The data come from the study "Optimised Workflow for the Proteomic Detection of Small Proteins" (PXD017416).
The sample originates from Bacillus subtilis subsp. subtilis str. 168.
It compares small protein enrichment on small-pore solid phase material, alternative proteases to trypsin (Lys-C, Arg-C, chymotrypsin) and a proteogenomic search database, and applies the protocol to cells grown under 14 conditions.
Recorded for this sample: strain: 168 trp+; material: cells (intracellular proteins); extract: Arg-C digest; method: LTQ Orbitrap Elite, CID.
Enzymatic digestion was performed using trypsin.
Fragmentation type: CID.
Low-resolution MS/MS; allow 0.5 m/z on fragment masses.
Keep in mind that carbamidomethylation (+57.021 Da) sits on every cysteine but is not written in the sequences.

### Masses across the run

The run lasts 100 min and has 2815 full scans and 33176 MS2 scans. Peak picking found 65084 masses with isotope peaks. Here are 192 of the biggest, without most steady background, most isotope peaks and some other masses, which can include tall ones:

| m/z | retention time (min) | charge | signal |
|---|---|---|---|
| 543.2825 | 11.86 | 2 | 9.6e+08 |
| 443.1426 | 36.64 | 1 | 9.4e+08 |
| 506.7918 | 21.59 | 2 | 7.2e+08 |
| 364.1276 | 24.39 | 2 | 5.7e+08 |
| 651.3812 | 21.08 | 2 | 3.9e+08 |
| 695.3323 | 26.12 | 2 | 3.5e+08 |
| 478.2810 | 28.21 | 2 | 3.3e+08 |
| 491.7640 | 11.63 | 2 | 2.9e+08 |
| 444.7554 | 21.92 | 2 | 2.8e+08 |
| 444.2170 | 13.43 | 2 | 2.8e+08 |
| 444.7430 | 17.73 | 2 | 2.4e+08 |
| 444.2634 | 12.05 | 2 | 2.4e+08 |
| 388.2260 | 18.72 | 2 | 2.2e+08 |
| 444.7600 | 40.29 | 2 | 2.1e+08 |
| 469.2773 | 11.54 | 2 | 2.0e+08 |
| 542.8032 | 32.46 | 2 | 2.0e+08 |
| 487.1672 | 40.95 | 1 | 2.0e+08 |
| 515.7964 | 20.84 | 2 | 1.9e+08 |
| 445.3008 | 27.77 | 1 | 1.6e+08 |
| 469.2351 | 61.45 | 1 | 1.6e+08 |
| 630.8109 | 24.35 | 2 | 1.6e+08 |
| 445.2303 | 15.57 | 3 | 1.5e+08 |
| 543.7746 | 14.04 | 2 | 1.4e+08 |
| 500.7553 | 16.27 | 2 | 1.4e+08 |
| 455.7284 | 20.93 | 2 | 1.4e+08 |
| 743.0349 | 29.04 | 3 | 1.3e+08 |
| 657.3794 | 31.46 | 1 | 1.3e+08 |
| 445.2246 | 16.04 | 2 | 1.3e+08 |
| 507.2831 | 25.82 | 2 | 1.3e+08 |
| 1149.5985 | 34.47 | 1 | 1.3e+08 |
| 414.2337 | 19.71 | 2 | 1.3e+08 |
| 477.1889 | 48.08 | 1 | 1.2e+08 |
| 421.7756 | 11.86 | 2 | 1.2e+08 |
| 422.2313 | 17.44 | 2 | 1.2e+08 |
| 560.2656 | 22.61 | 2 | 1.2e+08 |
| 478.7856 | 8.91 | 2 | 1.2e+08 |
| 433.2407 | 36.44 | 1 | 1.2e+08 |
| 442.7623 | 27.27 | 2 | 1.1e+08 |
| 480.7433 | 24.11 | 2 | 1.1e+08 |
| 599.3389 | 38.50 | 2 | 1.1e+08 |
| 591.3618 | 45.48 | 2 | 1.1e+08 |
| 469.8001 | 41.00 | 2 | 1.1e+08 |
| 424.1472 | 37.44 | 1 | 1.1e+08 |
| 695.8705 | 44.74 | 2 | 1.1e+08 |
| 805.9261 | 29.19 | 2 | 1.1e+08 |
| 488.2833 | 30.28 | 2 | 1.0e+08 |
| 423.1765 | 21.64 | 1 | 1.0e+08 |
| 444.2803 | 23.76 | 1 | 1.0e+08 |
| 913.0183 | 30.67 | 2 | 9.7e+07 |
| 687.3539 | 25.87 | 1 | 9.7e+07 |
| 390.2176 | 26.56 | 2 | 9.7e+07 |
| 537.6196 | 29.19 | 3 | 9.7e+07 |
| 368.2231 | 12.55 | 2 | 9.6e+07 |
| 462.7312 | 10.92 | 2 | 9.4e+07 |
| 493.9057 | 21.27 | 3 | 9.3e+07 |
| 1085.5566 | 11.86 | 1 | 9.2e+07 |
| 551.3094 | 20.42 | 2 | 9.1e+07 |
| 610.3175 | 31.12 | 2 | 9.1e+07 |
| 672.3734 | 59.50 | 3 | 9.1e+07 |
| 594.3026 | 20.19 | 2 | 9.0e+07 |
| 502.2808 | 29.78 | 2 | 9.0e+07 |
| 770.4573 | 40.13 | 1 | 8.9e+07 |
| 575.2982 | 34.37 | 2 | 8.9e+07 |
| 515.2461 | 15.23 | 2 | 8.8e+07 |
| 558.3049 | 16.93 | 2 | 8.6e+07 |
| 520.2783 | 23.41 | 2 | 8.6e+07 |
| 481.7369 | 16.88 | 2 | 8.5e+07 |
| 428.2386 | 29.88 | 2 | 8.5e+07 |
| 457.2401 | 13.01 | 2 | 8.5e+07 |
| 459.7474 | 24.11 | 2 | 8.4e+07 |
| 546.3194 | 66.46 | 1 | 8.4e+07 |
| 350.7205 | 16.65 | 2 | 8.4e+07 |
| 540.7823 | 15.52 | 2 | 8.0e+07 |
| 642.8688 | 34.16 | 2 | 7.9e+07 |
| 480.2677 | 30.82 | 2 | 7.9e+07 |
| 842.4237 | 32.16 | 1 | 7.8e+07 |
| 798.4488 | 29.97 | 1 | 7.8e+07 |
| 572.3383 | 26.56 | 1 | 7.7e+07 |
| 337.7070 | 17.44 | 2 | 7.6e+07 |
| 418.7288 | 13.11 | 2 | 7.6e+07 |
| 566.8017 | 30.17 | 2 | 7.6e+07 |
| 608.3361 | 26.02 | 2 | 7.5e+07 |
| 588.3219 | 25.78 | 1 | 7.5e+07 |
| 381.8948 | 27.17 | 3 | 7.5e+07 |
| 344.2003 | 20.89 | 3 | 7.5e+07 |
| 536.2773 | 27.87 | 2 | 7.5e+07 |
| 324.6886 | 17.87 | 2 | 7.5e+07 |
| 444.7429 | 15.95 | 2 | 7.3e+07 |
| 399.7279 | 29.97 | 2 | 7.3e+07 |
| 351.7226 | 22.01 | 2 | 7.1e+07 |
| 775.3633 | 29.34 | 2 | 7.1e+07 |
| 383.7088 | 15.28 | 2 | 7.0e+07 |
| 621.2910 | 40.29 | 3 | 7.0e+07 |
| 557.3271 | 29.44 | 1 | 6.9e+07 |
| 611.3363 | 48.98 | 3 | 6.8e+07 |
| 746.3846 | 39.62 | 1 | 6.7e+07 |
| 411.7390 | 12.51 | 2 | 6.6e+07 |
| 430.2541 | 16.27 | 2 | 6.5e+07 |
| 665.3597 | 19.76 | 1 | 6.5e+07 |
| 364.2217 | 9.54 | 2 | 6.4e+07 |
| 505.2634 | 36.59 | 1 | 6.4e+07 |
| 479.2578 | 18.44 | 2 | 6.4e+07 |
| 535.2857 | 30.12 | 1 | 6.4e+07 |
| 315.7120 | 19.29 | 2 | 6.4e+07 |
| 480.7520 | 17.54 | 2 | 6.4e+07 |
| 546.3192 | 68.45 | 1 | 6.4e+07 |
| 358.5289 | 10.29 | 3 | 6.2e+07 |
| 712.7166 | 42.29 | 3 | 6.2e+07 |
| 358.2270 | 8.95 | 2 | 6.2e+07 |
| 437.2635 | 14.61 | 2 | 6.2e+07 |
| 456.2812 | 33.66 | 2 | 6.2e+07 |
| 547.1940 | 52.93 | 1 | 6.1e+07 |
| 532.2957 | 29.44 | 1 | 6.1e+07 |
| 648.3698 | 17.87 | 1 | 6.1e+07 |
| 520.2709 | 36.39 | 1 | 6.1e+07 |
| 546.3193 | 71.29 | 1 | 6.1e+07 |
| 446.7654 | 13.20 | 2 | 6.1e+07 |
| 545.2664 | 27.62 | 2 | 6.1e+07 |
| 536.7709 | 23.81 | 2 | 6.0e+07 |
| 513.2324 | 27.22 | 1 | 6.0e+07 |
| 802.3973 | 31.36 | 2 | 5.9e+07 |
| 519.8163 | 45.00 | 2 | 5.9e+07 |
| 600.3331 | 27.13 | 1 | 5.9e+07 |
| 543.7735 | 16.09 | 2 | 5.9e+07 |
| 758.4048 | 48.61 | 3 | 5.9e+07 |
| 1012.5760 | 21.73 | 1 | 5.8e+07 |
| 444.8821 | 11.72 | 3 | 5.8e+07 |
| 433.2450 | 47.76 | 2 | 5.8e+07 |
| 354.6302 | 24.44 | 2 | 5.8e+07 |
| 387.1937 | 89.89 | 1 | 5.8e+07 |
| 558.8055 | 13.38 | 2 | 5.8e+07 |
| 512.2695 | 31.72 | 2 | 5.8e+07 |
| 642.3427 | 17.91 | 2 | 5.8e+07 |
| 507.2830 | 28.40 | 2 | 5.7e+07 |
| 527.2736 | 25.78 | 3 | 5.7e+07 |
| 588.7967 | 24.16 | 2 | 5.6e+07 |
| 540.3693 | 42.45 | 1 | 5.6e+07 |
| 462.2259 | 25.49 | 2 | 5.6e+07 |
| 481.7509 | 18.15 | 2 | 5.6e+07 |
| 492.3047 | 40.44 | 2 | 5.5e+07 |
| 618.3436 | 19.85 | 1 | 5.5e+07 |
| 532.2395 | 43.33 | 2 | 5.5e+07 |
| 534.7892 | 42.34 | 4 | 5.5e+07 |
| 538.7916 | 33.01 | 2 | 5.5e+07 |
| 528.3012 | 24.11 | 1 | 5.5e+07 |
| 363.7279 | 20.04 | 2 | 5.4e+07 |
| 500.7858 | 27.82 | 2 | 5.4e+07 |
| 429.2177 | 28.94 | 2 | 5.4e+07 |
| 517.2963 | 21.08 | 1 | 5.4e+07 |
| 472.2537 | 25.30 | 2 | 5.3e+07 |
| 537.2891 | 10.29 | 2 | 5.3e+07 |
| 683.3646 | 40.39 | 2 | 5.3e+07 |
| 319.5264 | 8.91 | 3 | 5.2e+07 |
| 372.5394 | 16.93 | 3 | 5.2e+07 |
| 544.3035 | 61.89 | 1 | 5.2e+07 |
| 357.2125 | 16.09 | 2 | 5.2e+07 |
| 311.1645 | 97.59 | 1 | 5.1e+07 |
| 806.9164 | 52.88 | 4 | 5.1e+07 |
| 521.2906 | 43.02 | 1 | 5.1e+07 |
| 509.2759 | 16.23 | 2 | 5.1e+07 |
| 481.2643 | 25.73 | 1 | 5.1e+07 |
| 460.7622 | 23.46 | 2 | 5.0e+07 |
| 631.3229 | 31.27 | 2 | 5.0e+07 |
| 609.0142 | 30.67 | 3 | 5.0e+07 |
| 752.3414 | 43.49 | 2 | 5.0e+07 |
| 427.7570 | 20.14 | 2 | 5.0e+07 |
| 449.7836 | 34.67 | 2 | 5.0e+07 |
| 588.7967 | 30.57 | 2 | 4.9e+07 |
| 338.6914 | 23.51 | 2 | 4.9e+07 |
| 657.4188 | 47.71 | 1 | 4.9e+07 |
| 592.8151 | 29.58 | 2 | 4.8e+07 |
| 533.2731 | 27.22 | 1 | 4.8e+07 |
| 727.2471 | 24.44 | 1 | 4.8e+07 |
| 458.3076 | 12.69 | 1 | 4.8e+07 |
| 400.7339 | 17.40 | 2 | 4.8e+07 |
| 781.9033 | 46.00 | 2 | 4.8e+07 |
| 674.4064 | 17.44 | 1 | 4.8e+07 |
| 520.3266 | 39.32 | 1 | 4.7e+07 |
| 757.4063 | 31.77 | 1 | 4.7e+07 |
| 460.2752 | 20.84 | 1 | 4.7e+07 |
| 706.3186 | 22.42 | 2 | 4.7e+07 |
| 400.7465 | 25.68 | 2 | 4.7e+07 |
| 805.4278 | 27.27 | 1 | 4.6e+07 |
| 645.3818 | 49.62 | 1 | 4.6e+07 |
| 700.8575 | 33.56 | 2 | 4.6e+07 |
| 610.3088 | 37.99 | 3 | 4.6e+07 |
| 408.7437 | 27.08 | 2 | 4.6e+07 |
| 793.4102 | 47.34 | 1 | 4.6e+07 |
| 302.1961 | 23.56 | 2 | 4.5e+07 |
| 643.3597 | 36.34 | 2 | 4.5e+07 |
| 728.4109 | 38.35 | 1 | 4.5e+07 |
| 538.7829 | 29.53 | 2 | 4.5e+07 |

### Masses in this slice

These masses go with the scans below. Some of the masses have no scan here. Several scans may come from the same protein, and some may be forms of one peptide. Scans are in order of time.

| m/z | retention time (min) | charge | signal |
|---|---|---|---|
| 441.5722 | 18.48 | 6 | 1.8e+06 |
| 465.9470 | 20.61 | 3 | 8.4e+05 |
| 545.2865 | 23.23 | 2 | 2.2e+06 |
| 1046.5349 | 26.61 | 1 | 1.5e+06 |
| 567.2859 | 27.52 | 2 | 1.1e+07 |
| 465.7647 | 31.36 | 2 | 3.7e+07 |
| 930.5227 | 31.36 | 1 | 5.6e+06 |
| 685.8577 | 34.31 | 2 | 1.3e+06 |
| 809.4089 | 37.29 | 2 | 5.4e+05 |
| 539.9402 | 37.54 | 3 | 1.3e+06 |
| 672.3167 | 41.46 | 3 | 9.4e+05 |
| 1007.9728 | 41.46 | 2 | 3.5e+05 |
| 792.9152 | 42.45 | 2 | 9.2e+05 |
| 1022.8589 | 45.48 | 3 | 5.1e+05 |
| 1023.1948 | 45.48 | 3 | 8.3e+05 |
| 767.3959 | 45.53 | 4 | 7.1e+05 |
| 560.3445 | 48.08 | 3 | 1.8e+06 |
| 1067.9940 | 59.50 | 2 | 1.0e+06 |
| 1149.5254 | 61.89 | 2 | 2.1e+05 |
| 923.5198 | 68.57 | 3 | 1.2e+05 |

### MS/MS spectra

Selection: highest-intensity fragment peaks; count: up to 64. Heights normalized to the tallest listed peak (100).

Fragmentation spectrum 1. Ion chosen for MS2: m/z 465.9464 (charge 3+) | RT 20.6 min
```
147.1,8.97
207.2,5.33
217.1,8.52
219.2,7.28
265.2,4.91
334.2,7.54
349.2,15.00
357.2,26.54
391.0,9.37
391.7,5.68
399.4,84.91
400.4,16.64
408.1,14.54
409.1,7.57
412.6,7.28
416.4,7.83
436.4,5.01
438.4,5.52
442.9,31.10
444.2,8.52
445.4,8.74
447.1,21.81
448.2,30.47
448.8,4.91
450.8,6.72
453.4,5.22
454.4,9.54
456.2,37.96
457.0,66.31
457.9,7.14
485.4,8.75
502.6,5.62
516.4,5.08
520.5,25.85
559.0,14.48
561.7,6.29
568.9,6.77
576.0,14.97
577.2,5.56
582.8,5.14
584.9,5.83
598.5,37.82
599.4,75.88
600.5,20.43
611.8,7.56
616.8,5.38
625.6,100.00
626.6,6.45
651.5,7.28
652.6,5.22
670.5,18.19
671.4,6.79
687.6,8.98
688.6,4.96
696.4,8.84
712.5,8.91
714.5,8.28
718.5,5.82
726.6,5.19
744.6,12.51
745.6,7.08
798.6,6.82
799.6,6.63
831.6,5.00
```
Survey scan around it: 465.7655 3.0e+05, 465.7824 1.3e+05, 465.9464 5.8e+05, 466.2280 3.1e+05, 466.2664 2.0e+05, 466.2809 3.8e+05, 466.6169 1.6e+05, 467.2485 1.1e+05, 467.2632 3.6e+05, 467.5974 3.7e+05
Peak labels:
mz,ion
147.1,y1
485.4,y4
598.5,y5
726.6,y6
399.4,y7++
584.9,y10++
599.4,b5
670.5,b6
798.6,b7
456.2,b8++
568.9,b10++
625.6,b11++
576.0,y10-H2O++
453.4,b4-NH3
357.2,b3 or y3
520.5,y9++ or b9++
600.5,b5 iso1
671.4,b6 iso1
Top candidate: RAEIEAKLKPIQ (0.99)
From: Putative ring-cleaving dioxygenase MhqA (mhqA, O34689)

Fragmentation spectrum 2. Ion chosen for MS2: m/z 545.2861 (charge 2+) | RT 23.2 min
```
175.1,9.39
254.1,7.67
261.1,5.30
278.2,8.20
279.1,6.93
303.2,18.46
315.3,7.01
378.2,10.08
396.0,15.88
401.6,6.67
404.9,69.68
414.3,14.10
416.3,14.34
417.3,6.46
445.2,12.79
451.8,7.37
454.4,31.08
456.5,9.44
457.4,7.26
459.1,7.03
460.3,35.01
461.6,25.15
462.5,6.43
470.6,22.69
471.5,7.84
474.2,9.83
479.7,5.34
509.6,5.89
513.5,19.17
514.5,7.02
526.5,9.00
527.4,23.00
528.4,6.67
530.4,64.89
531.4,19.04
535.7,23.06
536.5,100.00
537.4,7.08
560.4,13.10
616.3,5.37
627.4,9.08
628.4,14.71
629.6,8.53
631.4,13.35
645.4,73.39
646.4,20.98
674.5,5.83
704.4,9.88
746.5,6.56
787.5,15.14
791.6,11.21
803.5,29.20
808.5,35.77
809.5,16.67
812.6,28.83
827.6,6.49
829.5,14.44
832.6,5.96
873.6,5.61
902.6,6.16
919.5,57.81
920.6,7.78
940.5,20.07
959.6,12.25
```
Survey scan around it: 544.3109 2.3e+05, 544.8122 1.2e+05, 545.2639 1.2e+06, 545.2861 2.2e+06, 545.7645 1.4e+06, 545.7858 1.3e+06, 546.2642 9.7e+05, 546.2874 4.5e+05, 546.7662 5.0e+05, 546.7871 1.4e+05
Peak labels:
mz,ion
175.1,y1
303.2,y2
416.3,y3
530.4,y4
645.4,y5
808.5,y6
404.9,y6++
454.4,y7++
445.2,b4
560.4,b5
787.5,b7
627.4,y5-H2O
628.4,y5-NH3
254.1,a3
536.5,precursor-H2O++
531.4,y4 iso1
646.4,y5 iso1
809.5,y6 iso1
Top candidate: [-17.0265]-QAVYDNIKR (0.98)
From: UPF0122 protein YlxM (ylxM, P37104)

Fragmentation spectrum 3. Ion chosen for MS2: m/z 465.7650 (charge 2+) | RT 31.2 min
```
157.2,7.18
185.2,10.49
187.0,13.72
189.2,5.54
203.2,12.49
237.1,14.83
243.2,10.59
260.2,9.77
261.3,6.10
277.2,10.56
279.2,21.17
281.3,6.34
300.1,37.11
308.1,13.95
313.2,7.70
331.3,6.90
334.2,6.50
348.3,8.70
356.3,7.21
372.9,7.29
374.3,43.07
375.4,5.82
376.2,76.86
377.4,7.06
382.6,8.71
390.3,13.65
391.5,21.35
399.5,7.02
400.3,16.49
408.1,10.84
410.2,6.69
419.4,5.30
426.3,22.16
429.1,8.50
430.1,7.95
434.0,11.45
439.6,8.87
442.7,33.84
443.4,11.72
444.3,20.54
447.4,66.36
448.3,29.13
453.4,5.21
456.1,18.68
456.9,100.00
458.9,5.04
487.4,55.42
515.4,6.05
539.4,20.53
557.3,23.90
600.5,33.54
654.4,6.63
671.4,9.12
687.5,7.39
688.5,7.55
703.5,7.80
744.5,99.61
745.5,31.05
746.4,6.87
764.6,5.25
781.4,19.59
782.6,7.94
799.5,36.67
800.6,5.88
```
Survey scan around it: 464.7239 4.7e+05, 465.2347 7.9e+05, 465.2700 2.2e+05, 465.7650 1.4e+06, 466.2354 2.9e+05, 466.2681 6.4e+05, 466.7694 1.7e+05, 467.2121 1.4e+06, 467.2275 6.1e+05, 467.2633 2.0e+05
Peak labels:
mz,ion
260.2,y2
374.3,y3
487.4,y4
600.5,y5
687.5,y6
744.5,y7
372.9,y7++
187.0,b2
331.3,b4
444.3,b5
557.3,b6
671.4,b7
799.5,b8
400.3,b8++
356.3,y3-H2O
313.2,b4-H2O
426.3,b5-H2O
539.4,b6-H2O
654.4,b7-NH3
781.4,b8-H2O
456.9,precursor-H2O++
375.4,y3 iso1
745.5,y7 iso1
800.6,b8 iso1
Top candidate: ADGSLINKL (0.99)
From: Uncharacterized protein YqeY (yqeY, P54464)

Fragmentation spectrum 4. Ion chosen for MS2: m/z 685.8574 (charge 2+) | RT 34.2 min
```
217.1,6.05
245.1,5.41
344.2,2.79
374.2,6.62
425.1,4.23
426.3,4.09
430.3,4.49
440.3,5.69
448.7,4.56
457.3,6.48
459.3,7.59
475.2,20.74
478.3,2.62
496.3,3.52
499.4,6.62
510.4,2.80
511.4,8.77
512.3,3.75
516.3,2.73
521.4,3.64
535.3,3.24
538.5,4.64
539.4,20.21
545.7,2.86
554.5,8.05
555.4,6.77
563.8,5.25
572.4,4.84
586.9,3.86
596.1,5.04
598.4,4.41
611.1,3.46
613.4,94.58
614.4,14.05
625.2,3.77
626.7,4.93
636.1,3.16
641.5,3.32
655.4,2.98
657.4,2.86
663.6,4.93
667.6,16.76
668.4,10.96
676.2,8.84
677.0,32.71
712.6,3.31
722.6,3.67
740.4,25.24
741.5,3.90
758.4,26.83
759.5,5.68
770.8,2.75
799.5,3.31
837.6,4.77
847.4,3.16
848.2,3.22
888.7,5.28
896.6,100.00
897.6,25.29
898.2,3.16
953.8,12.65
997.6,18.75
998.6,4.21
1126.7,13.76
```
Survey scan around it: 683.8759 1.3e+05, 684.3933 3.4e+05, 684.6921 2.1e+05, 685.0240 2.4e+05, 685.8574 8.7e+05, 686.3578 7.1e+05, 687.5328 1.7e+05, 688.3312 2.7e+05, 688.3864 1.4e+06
Peak labels:
mz,ion
459.3,y4
516.3,y5
613.4,y6
712.6,y7
799.5,y8
896.6,y9
448.7,y9++
997.6,y10
1126.7,y11
245.1,b2
374.2,b3
475.2,b4
572.4,b5
758.4,b7
457.3,b4-H2O
740.4,b7-H2O
217.1,a2
677.0,precursor-H2O++
614.4,y6 iso1
741.5,b7-H2O iso1
759.5,b7 iso1
897.6,y9 iso1
Top candidate: MIETPSVPGNLGR (0.99)
From: NAD-dependent malic enzyme 1 (mleA, P54572)

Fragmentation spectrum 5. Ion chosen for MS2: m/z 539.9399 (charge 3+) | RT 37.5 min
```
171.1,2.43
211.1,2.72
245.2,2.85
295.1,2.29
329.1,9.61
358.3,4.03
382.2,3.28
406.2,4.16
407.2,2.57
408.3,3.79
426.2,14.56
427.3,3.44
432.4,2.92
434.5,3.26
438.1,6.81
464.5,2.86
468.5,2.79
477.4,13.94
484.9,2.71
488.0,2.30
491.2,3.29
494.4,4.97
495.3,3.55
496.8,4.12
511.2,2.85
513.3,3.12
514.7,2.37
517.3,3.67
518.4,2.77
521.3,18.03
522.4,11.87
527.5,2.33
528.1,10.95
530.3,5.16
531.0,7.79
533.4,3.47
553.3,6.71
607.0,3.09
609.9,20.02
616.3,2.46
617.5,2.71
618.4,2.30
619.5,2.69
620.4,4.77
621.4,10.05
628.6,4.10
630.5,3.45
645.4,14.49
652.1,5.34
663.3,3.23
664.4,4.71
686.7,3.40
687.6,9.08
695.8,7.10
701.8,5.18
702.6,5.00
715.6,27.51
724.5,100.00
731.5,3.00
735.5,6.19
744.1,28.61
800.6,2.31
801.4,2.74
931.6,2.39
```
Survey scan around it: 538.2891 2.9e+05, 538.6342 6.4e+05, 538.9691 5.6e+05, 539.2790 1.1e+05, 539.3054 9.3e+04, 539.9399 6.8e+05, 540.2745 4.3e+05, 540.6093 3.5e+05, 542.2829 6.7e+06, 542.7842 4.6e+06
Peak labels:
mz,ion
406.2,y3
664.4,y5
735.5,y6
432.4,y7++
496.8,y8++
553.3,y9++
609.9,y10++
645.4,y11++
724.5,y13++
521.3,y14+++
171.1,b2
329.1,b4
513.3,b6
517.3,y4-H2O
715.6,y13-H2O++
Top candidate: GIGTALLEKAEEACR (0.90)
From: Uncharacterized protein YxbD (yxbD, P46328)

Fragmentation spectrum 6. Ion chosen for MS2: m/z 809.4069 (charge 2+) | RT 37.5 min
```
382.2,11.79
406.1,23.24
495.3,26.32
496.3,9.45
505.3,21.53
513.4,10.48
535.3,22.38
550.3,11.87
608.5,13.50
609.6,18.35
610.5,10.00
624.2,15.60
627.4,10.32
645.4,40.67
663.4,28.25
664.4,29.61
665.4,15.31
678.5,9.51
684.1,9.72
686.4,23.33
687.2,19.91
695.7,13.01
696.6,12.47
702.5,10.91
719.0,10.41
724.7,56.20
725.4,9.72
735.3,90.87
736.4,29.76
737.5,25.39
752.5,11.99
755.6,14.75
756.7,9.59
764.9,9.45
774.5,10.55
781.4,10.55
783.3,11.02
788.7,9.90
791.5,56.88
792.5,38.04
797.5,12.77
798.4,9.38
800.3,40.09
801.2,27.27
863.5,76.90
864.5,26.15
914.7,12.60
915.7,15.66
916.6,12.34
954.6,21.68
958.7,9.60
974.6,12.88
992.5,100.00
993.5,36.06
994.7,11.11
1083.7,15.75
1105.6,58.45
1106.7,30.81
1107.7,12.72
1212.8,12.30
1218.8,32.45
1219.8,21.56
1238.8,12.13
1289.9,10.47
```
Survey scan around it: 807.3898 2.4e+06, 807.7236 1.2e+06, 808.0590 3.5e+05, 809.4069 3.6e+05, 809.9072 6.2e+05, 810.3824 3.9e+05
Same neutral mass as scan 5, at another charge and at about the same time. The peaks in common include that scan's b6, y3, y5, y6, y11++ and y13++.
Peak labels:
mz,ion
406.1,y3
535.3,y4
664.4,y5
735.3,y6
863.5,y7
992.5,y8
1105.6,y9
1218.8,y10
645.4,y11++
724.7,y13++
513.4,b6
755.6,b8
954.6,b10
1083.7,b11
1212.8,b12
382.2,b5-H2O
495.3,b6-H2O
608.5,b7-H2O
800.3,precursor-H2O++
496.3,b6-H2O iso1
665.4,y5 iso1
736.4,y6 iso1
864.5,y7 iso1
993.5,y8 iso1
1106.7,y9 iso1
1219.8,y10 iso1
Top candidate: GIGTALLEKAEEACR (0.90)
From: Uncharacterized protein YxbD (yxbD, P46328)

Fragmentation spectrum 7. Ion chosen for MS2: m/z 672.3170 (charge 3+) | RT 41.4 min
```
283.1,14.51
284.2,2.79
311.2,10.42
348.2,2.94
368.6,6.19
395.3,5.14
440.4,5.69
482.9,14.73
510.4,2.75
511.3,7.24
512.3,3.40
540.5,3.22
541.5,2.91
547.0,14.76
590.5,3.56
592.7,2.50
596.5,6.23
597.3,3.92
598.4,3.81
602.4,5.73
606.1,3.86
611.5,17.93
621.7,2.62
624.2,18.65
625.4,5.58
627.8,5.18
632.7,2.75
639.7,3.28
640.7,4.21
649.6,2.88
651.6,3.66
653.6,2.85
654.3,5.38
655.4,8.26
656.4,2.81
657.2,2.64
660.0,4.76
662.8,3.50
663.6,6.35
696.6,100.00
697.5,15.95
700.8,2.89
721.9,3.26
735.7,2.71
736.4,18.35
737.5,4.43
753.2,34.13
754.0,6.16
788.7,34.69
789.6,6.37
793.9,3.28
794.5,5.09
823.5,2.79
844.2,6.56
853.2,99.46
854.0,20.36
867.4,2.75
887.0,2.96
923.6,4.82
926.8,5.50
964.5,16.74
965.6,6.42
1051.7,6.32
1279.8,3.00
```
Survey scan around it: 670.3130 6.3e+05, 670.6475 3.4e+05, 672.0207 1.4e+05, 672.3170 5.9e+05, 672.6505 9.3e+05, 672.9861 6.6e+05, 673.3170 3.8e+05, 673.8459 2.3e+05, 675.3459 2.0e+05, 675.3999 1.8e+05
Peak labels:
mz,ion
395.3,y3
510.4,y4
736.4,y6
867.4,y7
964.5,y8
482.9,y8++
547.0,y9++
611.5,y10++
696.6,y12++
753.2,y13++
788.7,y14++
853.2,y15++
311.2,b2
511.3,b4
624.2,b5
794.5,b7
1279.8,b11
283.1,a2
737.5,y6 iso1
965.6,y8 iso1
Top candidate: YFEALGLEKPMPEDGYR (0.99)
From: Arginine--tRNA ligase (argS, P46906)

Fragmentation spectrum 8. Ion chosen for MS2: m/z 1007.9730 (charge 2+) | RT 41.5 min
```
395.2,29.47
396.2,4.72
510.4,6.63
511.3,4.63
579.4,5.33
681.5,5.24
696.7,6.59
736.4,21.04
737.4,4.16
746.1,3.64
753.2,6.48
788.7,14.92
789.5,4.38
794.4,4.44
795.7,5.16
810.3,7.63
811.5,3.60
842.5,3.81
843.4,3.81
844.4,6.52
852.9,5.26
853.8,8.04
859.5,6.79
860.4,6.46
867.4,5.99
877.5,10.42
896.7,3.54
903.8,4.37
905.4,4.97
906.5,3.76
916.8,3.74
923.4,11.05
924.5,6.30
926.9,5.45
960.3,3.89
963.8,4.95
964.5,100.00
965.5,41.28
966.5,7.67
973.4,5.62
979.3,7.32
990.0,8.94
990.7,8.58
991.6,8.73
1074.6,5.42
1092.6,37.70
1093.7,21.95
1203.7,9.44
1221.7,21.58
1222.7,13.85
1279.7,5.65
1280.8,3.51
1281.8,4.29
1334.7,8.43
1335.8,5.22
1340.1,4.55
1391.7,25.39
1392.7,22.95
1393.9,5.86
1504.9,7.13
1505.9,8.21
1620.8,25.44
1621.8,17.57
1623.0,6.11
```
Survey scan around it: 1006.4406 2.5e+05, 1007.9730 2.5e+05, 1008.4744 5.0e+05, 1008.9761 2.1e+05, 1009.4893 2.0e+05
The same neutral mass as scan 7, at another charge and at about the same time. Shared peaks include scan 7's b11, y3, y4, y6, y7, y8, y14++ and y15++.
Peak labels:
mz,ion
395.2,y3
510.4,y4
736.4,y6
867.4,y7
964.5,y8
1092.6,y9
1221.7,y10
1334.7,y11
1391.7,y12
1504.9,y13
788.7,y14++
852.9,y15++
681.5,b6
794.4,b7
923.4,b8
1279.7,b11
1505.9,b13
1620.8,b14
1074.6,y9-H2O
1203.7,y10-H2O
905.4,b8-H2O
396.2,y3 iso1
737.4,y6 iso1
924.5,b8 iso1
965.5,y8 iso1
1093.7,y9 iso1
1222.7,y10 iso1
1280.8,b11 iso1
1335.8,y11 iso1
1392.7,y12 iso1
1621.8,b14 iso1
Top candidate: YFEALGLEKPMPEDGYR (0.99)
From: Arginine--tRNA ligase (argS, P46906)

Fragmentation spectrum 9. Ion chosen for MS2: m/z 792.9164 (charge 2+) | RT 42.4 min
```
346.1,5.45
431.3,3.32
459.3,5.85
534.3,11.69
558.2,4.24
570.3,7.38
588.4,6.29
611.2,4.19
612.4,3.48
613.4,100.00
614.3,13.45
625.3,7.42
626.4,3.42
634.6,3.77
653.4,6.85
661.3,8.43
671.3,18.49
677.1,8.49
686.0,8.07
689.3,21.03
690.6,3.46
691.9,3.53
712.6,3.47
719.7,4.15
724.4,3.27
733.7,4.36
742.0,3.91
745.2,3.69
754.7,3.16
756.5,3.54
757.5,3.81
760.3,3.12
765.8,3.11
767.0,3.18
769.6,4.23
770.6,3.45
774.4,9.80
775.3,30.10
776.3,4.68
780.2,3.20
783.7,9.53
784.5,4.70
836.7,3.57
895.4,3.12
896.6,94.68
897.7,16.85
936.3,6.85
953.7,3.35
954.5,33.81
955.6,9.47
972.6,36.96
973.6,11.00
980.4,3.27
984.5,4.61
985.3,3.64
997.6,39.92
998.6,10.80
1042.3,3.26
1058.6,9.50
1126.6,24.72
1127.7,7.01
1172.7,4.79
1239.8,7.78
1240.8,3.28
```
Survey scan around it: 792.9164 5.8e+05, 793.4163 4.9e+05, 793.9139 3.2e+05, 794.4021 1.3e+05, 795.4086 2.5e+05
Against scan 4, the neutral mass is about 214.12 Da heavier. The peaks in common include scan 4's y6, y7, y9 and y10. Moved by the same mass: scan 4's b3 to 588.4 (b5 here), b4 to 689.3 (b6 here), b7 to 972.6 (b9 here).
Peak labels:
mz,ion
613.4,y6
712.6,y7
896.6,y9
997.6,y10
1239.8,y12
686.0,y13++
346.1,b3
588.4,b5
689.3,b6
972.6,b9
677.1,y13-H2O++
570.3,b5-H2O
671.3,b6-H2O
954.5,b9-H2O
431.3,a4
661.3,a6
1126.6,y11 or b11
614.3,y6 iso1
897.7,y9 iso1
955.6,b9-H2O iso1
973.6,b9 iso1
998.6,y10 iso1
1240.8,y12 iso1
Top candidate: TLMIETPSVPGNLGR (0.99)
From: NAD-dependent malic enzyme 1 (mleA, P54572)

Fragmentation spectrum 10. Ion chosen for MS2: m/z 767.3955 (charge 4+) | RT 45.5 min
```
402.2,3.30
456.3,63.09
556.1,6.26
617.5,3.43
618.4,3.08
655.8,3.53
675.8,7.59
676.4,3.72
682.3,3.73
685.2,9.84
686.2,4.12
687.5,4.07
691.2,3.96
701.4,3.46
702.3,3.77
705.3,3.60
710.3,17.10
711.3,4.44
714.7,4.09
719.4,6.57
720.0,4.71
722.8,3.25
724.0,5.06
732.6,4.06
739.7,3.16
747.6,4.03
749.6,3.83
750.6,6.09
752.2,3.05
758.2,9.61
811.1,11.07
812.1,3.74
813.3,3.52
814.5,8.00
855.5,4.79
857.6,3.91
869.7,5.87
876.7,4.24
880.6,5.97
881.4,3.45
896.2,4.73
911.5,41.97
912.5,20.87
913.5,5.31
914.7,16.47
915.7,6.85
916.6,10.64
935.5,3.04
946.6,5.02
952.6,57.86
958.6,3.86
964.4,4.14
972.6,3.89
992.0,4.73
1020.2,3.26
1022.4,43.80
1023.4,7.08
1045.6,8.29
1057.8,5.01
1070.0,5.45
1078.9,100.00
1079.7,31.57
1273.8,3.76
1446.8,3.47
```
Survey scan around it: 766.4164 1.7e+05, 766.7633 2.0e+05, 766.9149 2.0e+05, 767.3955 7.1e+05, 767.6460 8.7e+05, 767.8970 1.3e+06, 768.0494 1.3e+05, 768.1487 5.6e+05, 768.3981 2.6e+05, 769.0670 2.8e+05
Peak labels:
mz,ion
556.1,y4
685.2,y5
814.5,y6
911.5,y7
456.3,y7++
811.1,y14++
896.2,y16++
914.7,y25+++
952.6,y26+++
724.0,b14++
1022.4,b20++
1078.9,b21++
686.2,y5 iso1
912.5,y7 iso1
Top candidate: LVLTADEEGKGYGLPVKQSGIPEEFSFR (0.99)
From: Putative ring-cleaving dioxygenase MhqA (mhqA, O34689)

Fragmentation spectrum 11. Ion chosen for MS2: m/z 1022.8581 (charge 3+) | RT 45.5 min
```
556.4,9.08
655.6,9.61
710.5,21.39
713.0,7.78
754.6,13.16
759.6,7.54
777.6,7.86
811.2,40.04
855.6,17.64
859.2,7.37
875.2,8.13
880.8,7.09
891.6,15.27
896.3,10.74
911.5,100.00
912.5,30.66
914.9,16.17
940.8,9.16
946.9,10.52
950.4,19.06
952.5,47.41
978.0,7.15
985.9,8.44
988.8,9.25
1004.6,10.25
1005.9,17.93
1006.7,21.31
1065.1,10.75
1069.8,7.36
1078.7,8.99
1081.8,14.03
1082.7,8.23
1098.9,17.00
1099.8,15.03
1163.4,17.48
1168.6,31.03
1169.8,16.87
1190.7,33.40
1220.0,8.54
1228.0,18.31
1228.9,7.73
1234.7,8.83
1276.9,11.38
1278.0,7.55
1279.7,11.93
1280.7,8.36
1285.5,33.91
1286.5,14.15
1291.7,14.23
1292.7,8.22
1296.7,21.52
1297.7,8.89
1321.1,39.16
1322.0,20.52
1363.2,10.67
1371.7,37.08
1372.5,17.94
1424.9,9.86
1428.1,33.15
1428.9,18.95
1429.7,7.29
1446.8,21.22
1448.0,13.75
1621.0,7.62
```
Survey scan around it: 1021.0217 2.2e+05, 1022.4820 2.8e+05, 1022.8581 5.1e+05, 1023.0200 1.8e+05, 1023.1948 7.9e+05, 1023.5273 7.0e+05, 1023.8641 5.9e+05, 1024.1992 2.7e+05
The same neutral mass as scan 10, at another charge and at about the same time. The peaks in common include that scan's b21++, y4, y7, y14++, y16++ and y26+++.
Peak labels:
mz,ion
556.4,y4
911.5,y7
1081.8,y9
1168.6,y10
1296.7,y11
1424.9,y12
713.0,y12++
1621.0,y14
811.2,y14++
896.3,y16++
1098.9,y20++
1163.4,y21++
1228.0,y22++
1285.5,y23++
1321.1,y24++
1371.7,y25++
1428.1,y26++
952.5,y26+++
950.4,b18++
1078.7,b21++
1279.7,y11-NH3
1069.8,b21-H2O++
1446.8,b14 or b27++
912.5,y7 iso1
1082.7,y9 iso1
1169.8,y10 iso1
1280.7,y11-NH3 iso1
1297.7,y11 iso1
Top candidate: LVLTADEEGKGYGLPVKQSGIPEEFSFR (0.99)
From: Putative ring-cleaving dioxygenase MhqA (mhqA, O34689)

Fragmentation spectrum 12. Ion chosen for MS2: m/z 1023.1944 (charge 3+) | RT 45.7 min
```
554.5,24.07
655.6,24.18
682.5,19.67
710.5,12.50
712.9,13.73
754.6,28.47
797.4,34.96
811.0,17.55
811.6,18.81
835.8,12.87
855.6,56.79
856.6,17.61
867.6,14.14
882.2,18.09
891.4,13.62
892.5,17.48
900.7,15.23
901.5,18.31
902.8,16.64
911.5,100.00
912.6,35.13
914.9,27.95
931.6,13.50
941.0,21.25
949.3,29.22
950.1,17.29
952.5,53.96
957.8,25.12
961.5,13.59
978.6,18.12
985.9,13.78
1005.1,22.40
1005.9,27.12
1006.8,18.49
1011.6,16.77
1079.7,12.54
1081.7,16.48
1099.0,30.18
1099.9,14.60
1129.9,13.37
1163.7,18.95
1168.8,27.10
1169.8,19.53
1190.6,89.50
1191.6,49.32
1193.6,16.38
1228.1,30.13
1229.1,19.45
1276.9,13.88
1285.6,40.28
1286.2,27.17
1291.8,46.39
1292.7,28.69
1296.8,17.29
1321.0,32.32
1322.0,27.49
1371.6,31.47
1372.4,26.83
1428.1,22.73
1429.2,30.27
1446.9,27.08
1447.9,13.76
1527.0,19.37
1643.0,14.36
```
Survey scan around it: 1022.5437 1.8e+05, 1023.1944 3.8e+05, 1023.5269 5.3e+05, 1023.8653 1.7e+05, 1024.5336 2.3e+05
Peak labels:
mz,ion
911.5,y7
1081.7,y9
1168.8,y10
1296.8,y11
811.6,y14++
1099.0,y20++
1163.7,y21++
1228.1,y22++
1285.6,y23++
1321.0,y24++
1371.6,y25++
952.5,y26+++
1446.9,b14
1643.0,b16
797.4,y6-NH3
1276.9,b12 or y23-H2O++
912.6,y7 iso1
1169.8,y10 iso1
1447.9,b14 iso1
Top candidate: LVLTADEEGKGYGLPVEQSGIPEEFSFR (0.55); alternatively LVLTADEEGKGYGLPVKQSGIPEEFSFR isolated at M+1 (0.30)
The fragments do not clearly separate these candidates.
From: a variant or close relative of Putative ring-cleaving dioxygenase MhqA (mhqA, O34689), if the peptide is right

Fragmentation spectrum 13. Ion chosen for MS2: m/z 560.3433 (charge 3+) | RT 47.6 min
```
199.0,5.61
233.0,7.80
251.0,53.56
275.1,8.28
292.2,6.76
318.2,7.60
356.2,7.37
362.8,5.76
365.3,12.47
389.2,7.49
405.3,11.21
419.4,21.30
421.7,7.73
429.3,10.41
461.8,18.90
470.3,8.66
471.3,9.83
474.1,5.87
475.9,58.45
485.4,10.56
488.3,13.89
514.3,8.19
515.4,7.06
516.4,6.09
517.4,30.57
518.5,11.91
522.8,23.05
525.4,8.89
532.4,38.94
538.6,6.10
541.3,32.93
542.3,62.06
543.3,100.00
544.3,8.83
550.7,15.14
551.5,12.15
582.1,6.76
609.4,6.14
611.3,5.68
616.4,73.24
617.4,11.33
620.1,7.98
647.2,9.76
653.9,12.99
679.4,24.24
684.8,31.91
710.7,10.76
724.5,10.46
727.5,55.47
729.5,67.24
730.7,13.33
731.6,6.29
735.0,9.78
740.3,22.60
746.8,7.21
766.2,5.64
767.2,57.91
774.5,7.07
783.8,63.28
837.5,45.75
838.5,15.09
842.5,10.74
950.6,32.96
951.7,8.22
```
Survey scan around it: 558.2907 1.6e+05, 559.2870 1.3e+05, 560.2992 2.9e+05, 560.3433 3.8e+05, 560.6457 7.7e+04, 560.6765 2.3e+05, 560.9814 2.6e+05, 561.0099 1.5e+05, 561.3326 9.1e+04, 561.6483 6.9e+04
Peak labels:
mz,ion
389.2,y3
517.4,y4
616.4,y5
729.5,y6
365.3,y6++
842.5,y7
421.7,y7++
543.3,y9++
735.0,y12++
783.8,y13++
522.8,y13+++
724.5,b6
362.8,b6++
837.5,b7
419.4,b7++
950.6,b8
475.9,b8++
532.4,b9++
582.1,b10++
710.7,b12++
767.2,b13++
774.5,y13-H2O++
518.5,y4 iso1
617.4,y5 iso1
838.5,b7 iso1
951.7,b8 iso1
Top candidate: IPIRDELLLVKELQ (0.99)
From: Uncharacterized protein YxbD (yxbD, P46328)

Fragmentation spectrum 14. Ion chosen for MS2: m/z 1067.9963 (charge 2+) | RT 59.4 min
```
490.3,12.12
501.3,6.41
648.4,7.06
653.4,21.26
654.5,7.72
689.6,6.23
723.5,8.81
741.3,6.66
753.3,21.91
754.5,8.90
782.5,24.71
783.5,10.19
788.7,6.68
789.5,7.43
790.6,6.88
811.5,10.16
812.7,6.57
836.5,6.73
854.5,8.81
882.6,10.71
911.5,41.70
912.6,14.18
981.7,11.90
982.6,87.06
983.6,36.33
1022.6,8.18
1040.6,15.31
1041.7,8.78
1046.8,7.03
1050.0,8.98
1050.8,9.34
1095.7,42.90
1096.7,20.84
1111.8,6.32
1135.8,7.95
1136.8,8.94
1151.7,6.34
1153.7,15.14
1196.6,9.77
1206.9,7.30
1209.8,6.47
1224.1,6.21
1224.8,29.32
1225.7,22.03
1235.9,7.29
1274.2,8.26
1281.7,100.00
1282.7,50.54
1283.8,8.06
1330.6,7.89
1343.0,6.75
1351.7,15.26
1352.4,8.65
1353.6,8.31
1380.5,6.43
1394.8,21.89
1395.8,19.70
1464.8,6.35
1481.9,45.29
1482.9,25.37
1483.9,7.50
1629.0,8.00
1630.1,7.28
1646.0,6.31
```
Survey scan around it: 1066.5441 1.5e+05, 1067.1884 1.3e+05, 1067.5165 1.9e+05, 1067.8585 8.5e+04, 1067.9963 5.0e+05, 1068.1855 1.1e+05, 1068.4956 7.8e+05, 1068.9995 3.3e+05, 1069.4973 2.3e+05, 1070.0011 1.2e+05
Peak labels:
mz,ion
653.4,y5
782.5,y6
982.6,y8
1095.7,y9
1281.7,y11
1394.8,y12
1481.9,y13
1629.0,y14
654.5,b5
854.5,b7
1040.6,b9
1153.7,b10
1353.6,b12
1646.0,b14
723.5,b6-H2O
836.5,b7-H2O
1022.6,b9-H2O
1135.8,b10-H2O
490.3,y4 or b4-NH3
911.5,y7 or b8
1224.8,y10 or b11
783.5,y6 iso1
983.6,y8 iso1
1041.7,b9 iso1
1096.7,y9 iso1
1282.7,y11 iso1
1395.8,y12 iso1
1630.1,y14 iso1
Top candidate: YLDDFSLGEIAEEYEVSR (0.99)
From: UPF0122 protein YlxM (ylxM, P37104)

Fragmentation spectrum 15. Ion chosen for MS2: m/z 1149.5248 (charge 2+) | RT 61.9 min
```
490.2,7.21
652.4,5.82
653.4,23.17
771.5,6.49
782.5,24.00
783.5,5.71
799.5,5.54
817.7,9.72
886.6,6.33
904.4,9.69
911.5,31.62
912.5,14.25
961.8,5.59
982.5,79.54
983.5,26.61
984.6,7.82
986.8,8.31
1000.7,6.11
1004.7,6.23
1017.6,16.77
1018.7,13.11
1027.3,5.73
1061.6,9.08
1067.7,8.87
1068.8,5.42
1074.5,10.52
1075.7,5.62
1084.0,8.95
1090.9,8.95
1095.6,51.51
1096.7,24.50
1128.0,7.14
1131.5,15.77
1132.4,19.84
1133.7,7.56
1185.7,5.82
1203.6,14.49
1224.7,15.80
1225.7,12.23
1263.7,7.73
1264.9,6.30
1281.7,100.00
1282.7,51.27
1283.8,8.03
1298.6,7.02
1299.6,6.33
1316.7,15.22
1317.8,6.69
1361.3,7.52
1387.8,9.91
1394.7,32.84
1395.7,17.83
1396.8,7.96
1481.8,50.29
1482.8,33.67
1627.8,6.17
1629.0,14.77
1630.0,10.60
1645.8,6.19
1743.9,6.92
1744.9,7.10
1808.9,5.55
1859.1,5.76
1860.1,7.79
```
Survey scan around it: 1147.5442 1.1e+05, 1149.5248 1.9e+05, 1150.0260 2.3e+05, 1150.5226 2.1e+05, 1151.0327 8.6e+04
Compared with scan 14, this peptide measures about 163.06 Da heavier. Shared peaks include that scan's y5, y6, y8, y9, y11, y12, y13 and y14. Moved by the same mass: scan 14's b7 to 1017.6 (b8 here), b9 to 1203.6 (b10 here), b10 to 1316.7 (b11 here), b14 to 1808.9 (b15 here).
Peak labels:
mz,ion
490.2,y4
653.4,y5
782.5,y6
911.5,y7
982.5,y8
1095.6,y9
1224.7,y10
1281.7,y11
1394.7,y12
1481.8,y13
1629.0,y14
1743.9,y15
1859.1,y16
986.8,y17++
904.4,b7
1017.6,b8
1074.5,b9
1203.6,b10
1316.7,b11
1387.8,b12
1645.8,b14
1808.9,b15
1263.7,y11-H2O
652.4,b5-H2O
799.5,b6-H2O
1185.7,b10-H2O
1298.6,b11-H2O
1627.8,b14-H2O
783.5,y6 iso1
912.5,y7 iso1
983.5,y8 iso1
1018.7,b8 iso1
1075.7,b9 iso1
1096.7,y9 iso1
1225.7,y10 iso1
1282.7,y11 iso1
1299.6,b11-H2O iso1
1317.8,b11 iso1
1395.7,y12 iso1
1482.8,y13 iso1
1630.0,y14 iso1
1744.9,y15 iso1
1860.1,y16 iso1
Top candidate: YYLDDFSLGEIAEEYEVSR (0.99)
From: UPF0122 protein YlxM (ylxM, P37104)

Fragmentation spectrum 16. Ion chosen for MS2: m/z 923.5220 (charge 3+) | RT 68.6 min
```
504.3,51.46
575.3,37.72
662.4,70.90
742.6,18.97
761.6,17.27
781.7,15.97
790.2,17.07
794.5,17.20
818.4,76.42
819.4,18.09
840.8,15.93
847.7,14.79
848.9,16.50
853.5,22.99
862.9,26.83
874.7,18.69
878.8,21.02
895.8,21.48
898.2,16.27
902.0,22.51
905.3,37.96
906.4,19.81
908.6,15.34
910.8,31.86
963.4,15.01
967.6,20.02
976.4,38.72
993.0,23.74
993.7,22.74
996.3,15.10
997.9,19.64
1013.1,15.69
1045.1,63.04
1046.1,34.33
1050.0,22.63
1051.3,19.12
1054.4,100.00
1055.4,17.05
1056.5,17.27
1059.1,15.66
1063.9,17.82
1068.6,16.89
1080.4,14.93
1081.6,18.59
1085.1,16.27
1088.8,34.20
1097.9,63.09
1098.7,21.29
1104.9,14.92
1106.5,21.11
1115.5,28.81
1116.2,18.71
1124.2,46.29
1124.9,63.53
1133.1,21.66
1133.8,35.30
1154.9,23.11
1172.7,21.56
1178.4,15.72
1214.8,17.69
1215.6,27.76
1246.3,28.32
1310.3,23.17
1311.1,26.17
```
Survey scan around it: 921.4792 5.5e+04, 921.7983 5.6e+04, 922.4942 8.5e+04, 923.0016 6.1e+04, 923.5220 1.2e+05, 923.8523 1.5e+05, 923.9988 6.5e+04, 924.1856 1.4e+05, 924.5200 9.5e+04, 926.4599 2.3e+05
Peak labels:
mz,ion
504.3,y4
575.3,y5
662.4,y6
761.6,y7
818.4,y8
1172.7,y11
1106.5,y21++
742.6,b14++
976.4,b18++
1054.4,b20++
1097.9,b21++
1133.1,b22++
1246.3,b24++
1310.3,b25++
1045.1,b20-H2O++
1088.8,b21-H2O++
1124.2,b22-H2O++
819.4,y8 iso1
Top candidate: LALMKATQITLNNALQLIGVSAPEKM (0.90)
From: Arginine--tRNA ligase (argS, P46906)

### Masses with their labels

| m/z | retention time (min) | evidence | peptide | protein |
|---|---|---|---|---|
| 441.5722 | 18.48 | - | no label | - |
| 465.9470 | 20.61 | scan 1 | RAEIEAKLKPIQ | mhqA |
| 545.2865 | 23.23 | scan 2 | [-17.0265]-QAVYDNIKR | ylxM |
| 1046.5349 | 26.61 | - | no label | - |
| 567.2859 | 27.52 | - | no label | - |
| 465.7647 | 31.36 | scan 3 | ADGSLINKL | yqeY |
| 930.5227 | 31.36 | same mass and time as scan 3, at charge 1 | ADGSLINKL | yqeY |
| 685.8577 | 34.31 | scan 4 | MIETPSVPGNLGR | mleA |
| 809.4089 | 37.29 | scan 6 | GIGTALLEKAEEACR | yxbD |
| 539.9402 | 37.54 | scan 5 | GIGTALLEKAEEACR | yxbD |
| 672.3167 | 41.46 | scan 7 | YFEALGLEKPMPEDGYR | argS |
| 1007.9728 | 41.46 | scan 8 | YFEALGLEKPMPEDGYR | argS |
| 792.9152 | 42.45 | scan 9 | TLMIETPSVPGNLGR | mleA |
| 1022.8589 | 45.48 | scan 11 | LVLTADEEGKGYGLPVKQSGIPEEFSFR | mhqA |
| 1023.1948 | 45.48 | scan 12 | LVLTADEEGKGYGLPVEQSGIPEEFSFR (uncertain) | a variant or close relative of mhqA, if the peptide is right |
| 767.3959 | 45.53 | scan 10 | LVLTADEEGKGYGLPVKQSGIPEEFSFR | mhqA |
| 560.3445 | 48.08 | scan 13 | IPIRDELLLVKELQ | yxbD |
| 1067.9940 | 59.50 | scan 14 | YLDDFSLGEIAEEYEVSR | ylxM |
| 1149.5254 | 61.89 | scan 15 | YYLDDFSLGEIAEEYEVSR | ylxM |
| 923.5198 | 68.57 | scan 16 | LALMKATQITLNNALQLIGVSAPEKM | argS |

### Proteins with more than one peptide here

- Scans 1, 10 and 11: 2 peptides of Putative ring-cleaving dioxygenase MhqA (mhqA, O34689). These scans cover residues 126-153 and 305-316 of its 316 residues. Scan 12 may belong here too.
- Scans 2, 14 and 15: 3 peptides of UPF0122 protein YlxM (ylxM, P37104). These scans cover residues 31-58 of its 110 residues.
- Scans 4 and 9: 2 peptides of NAD-dependent malic enzyme 1 (mleA, P54572). These scans cover residues 9-23 of its 439 residues.
- Scans 5, 6 and 13: 2 peptides of Uncharacterized protein YxbD (yxbD, P46328). These scans cover residues 77-91 and 146-159 of its 159 residues.
- Scans 7, 8 and 16: 2 peptides of Arginine--tRNA ligase (argS, P46906). These scans cover residues 187-203 and 531-556 of its 556 residues.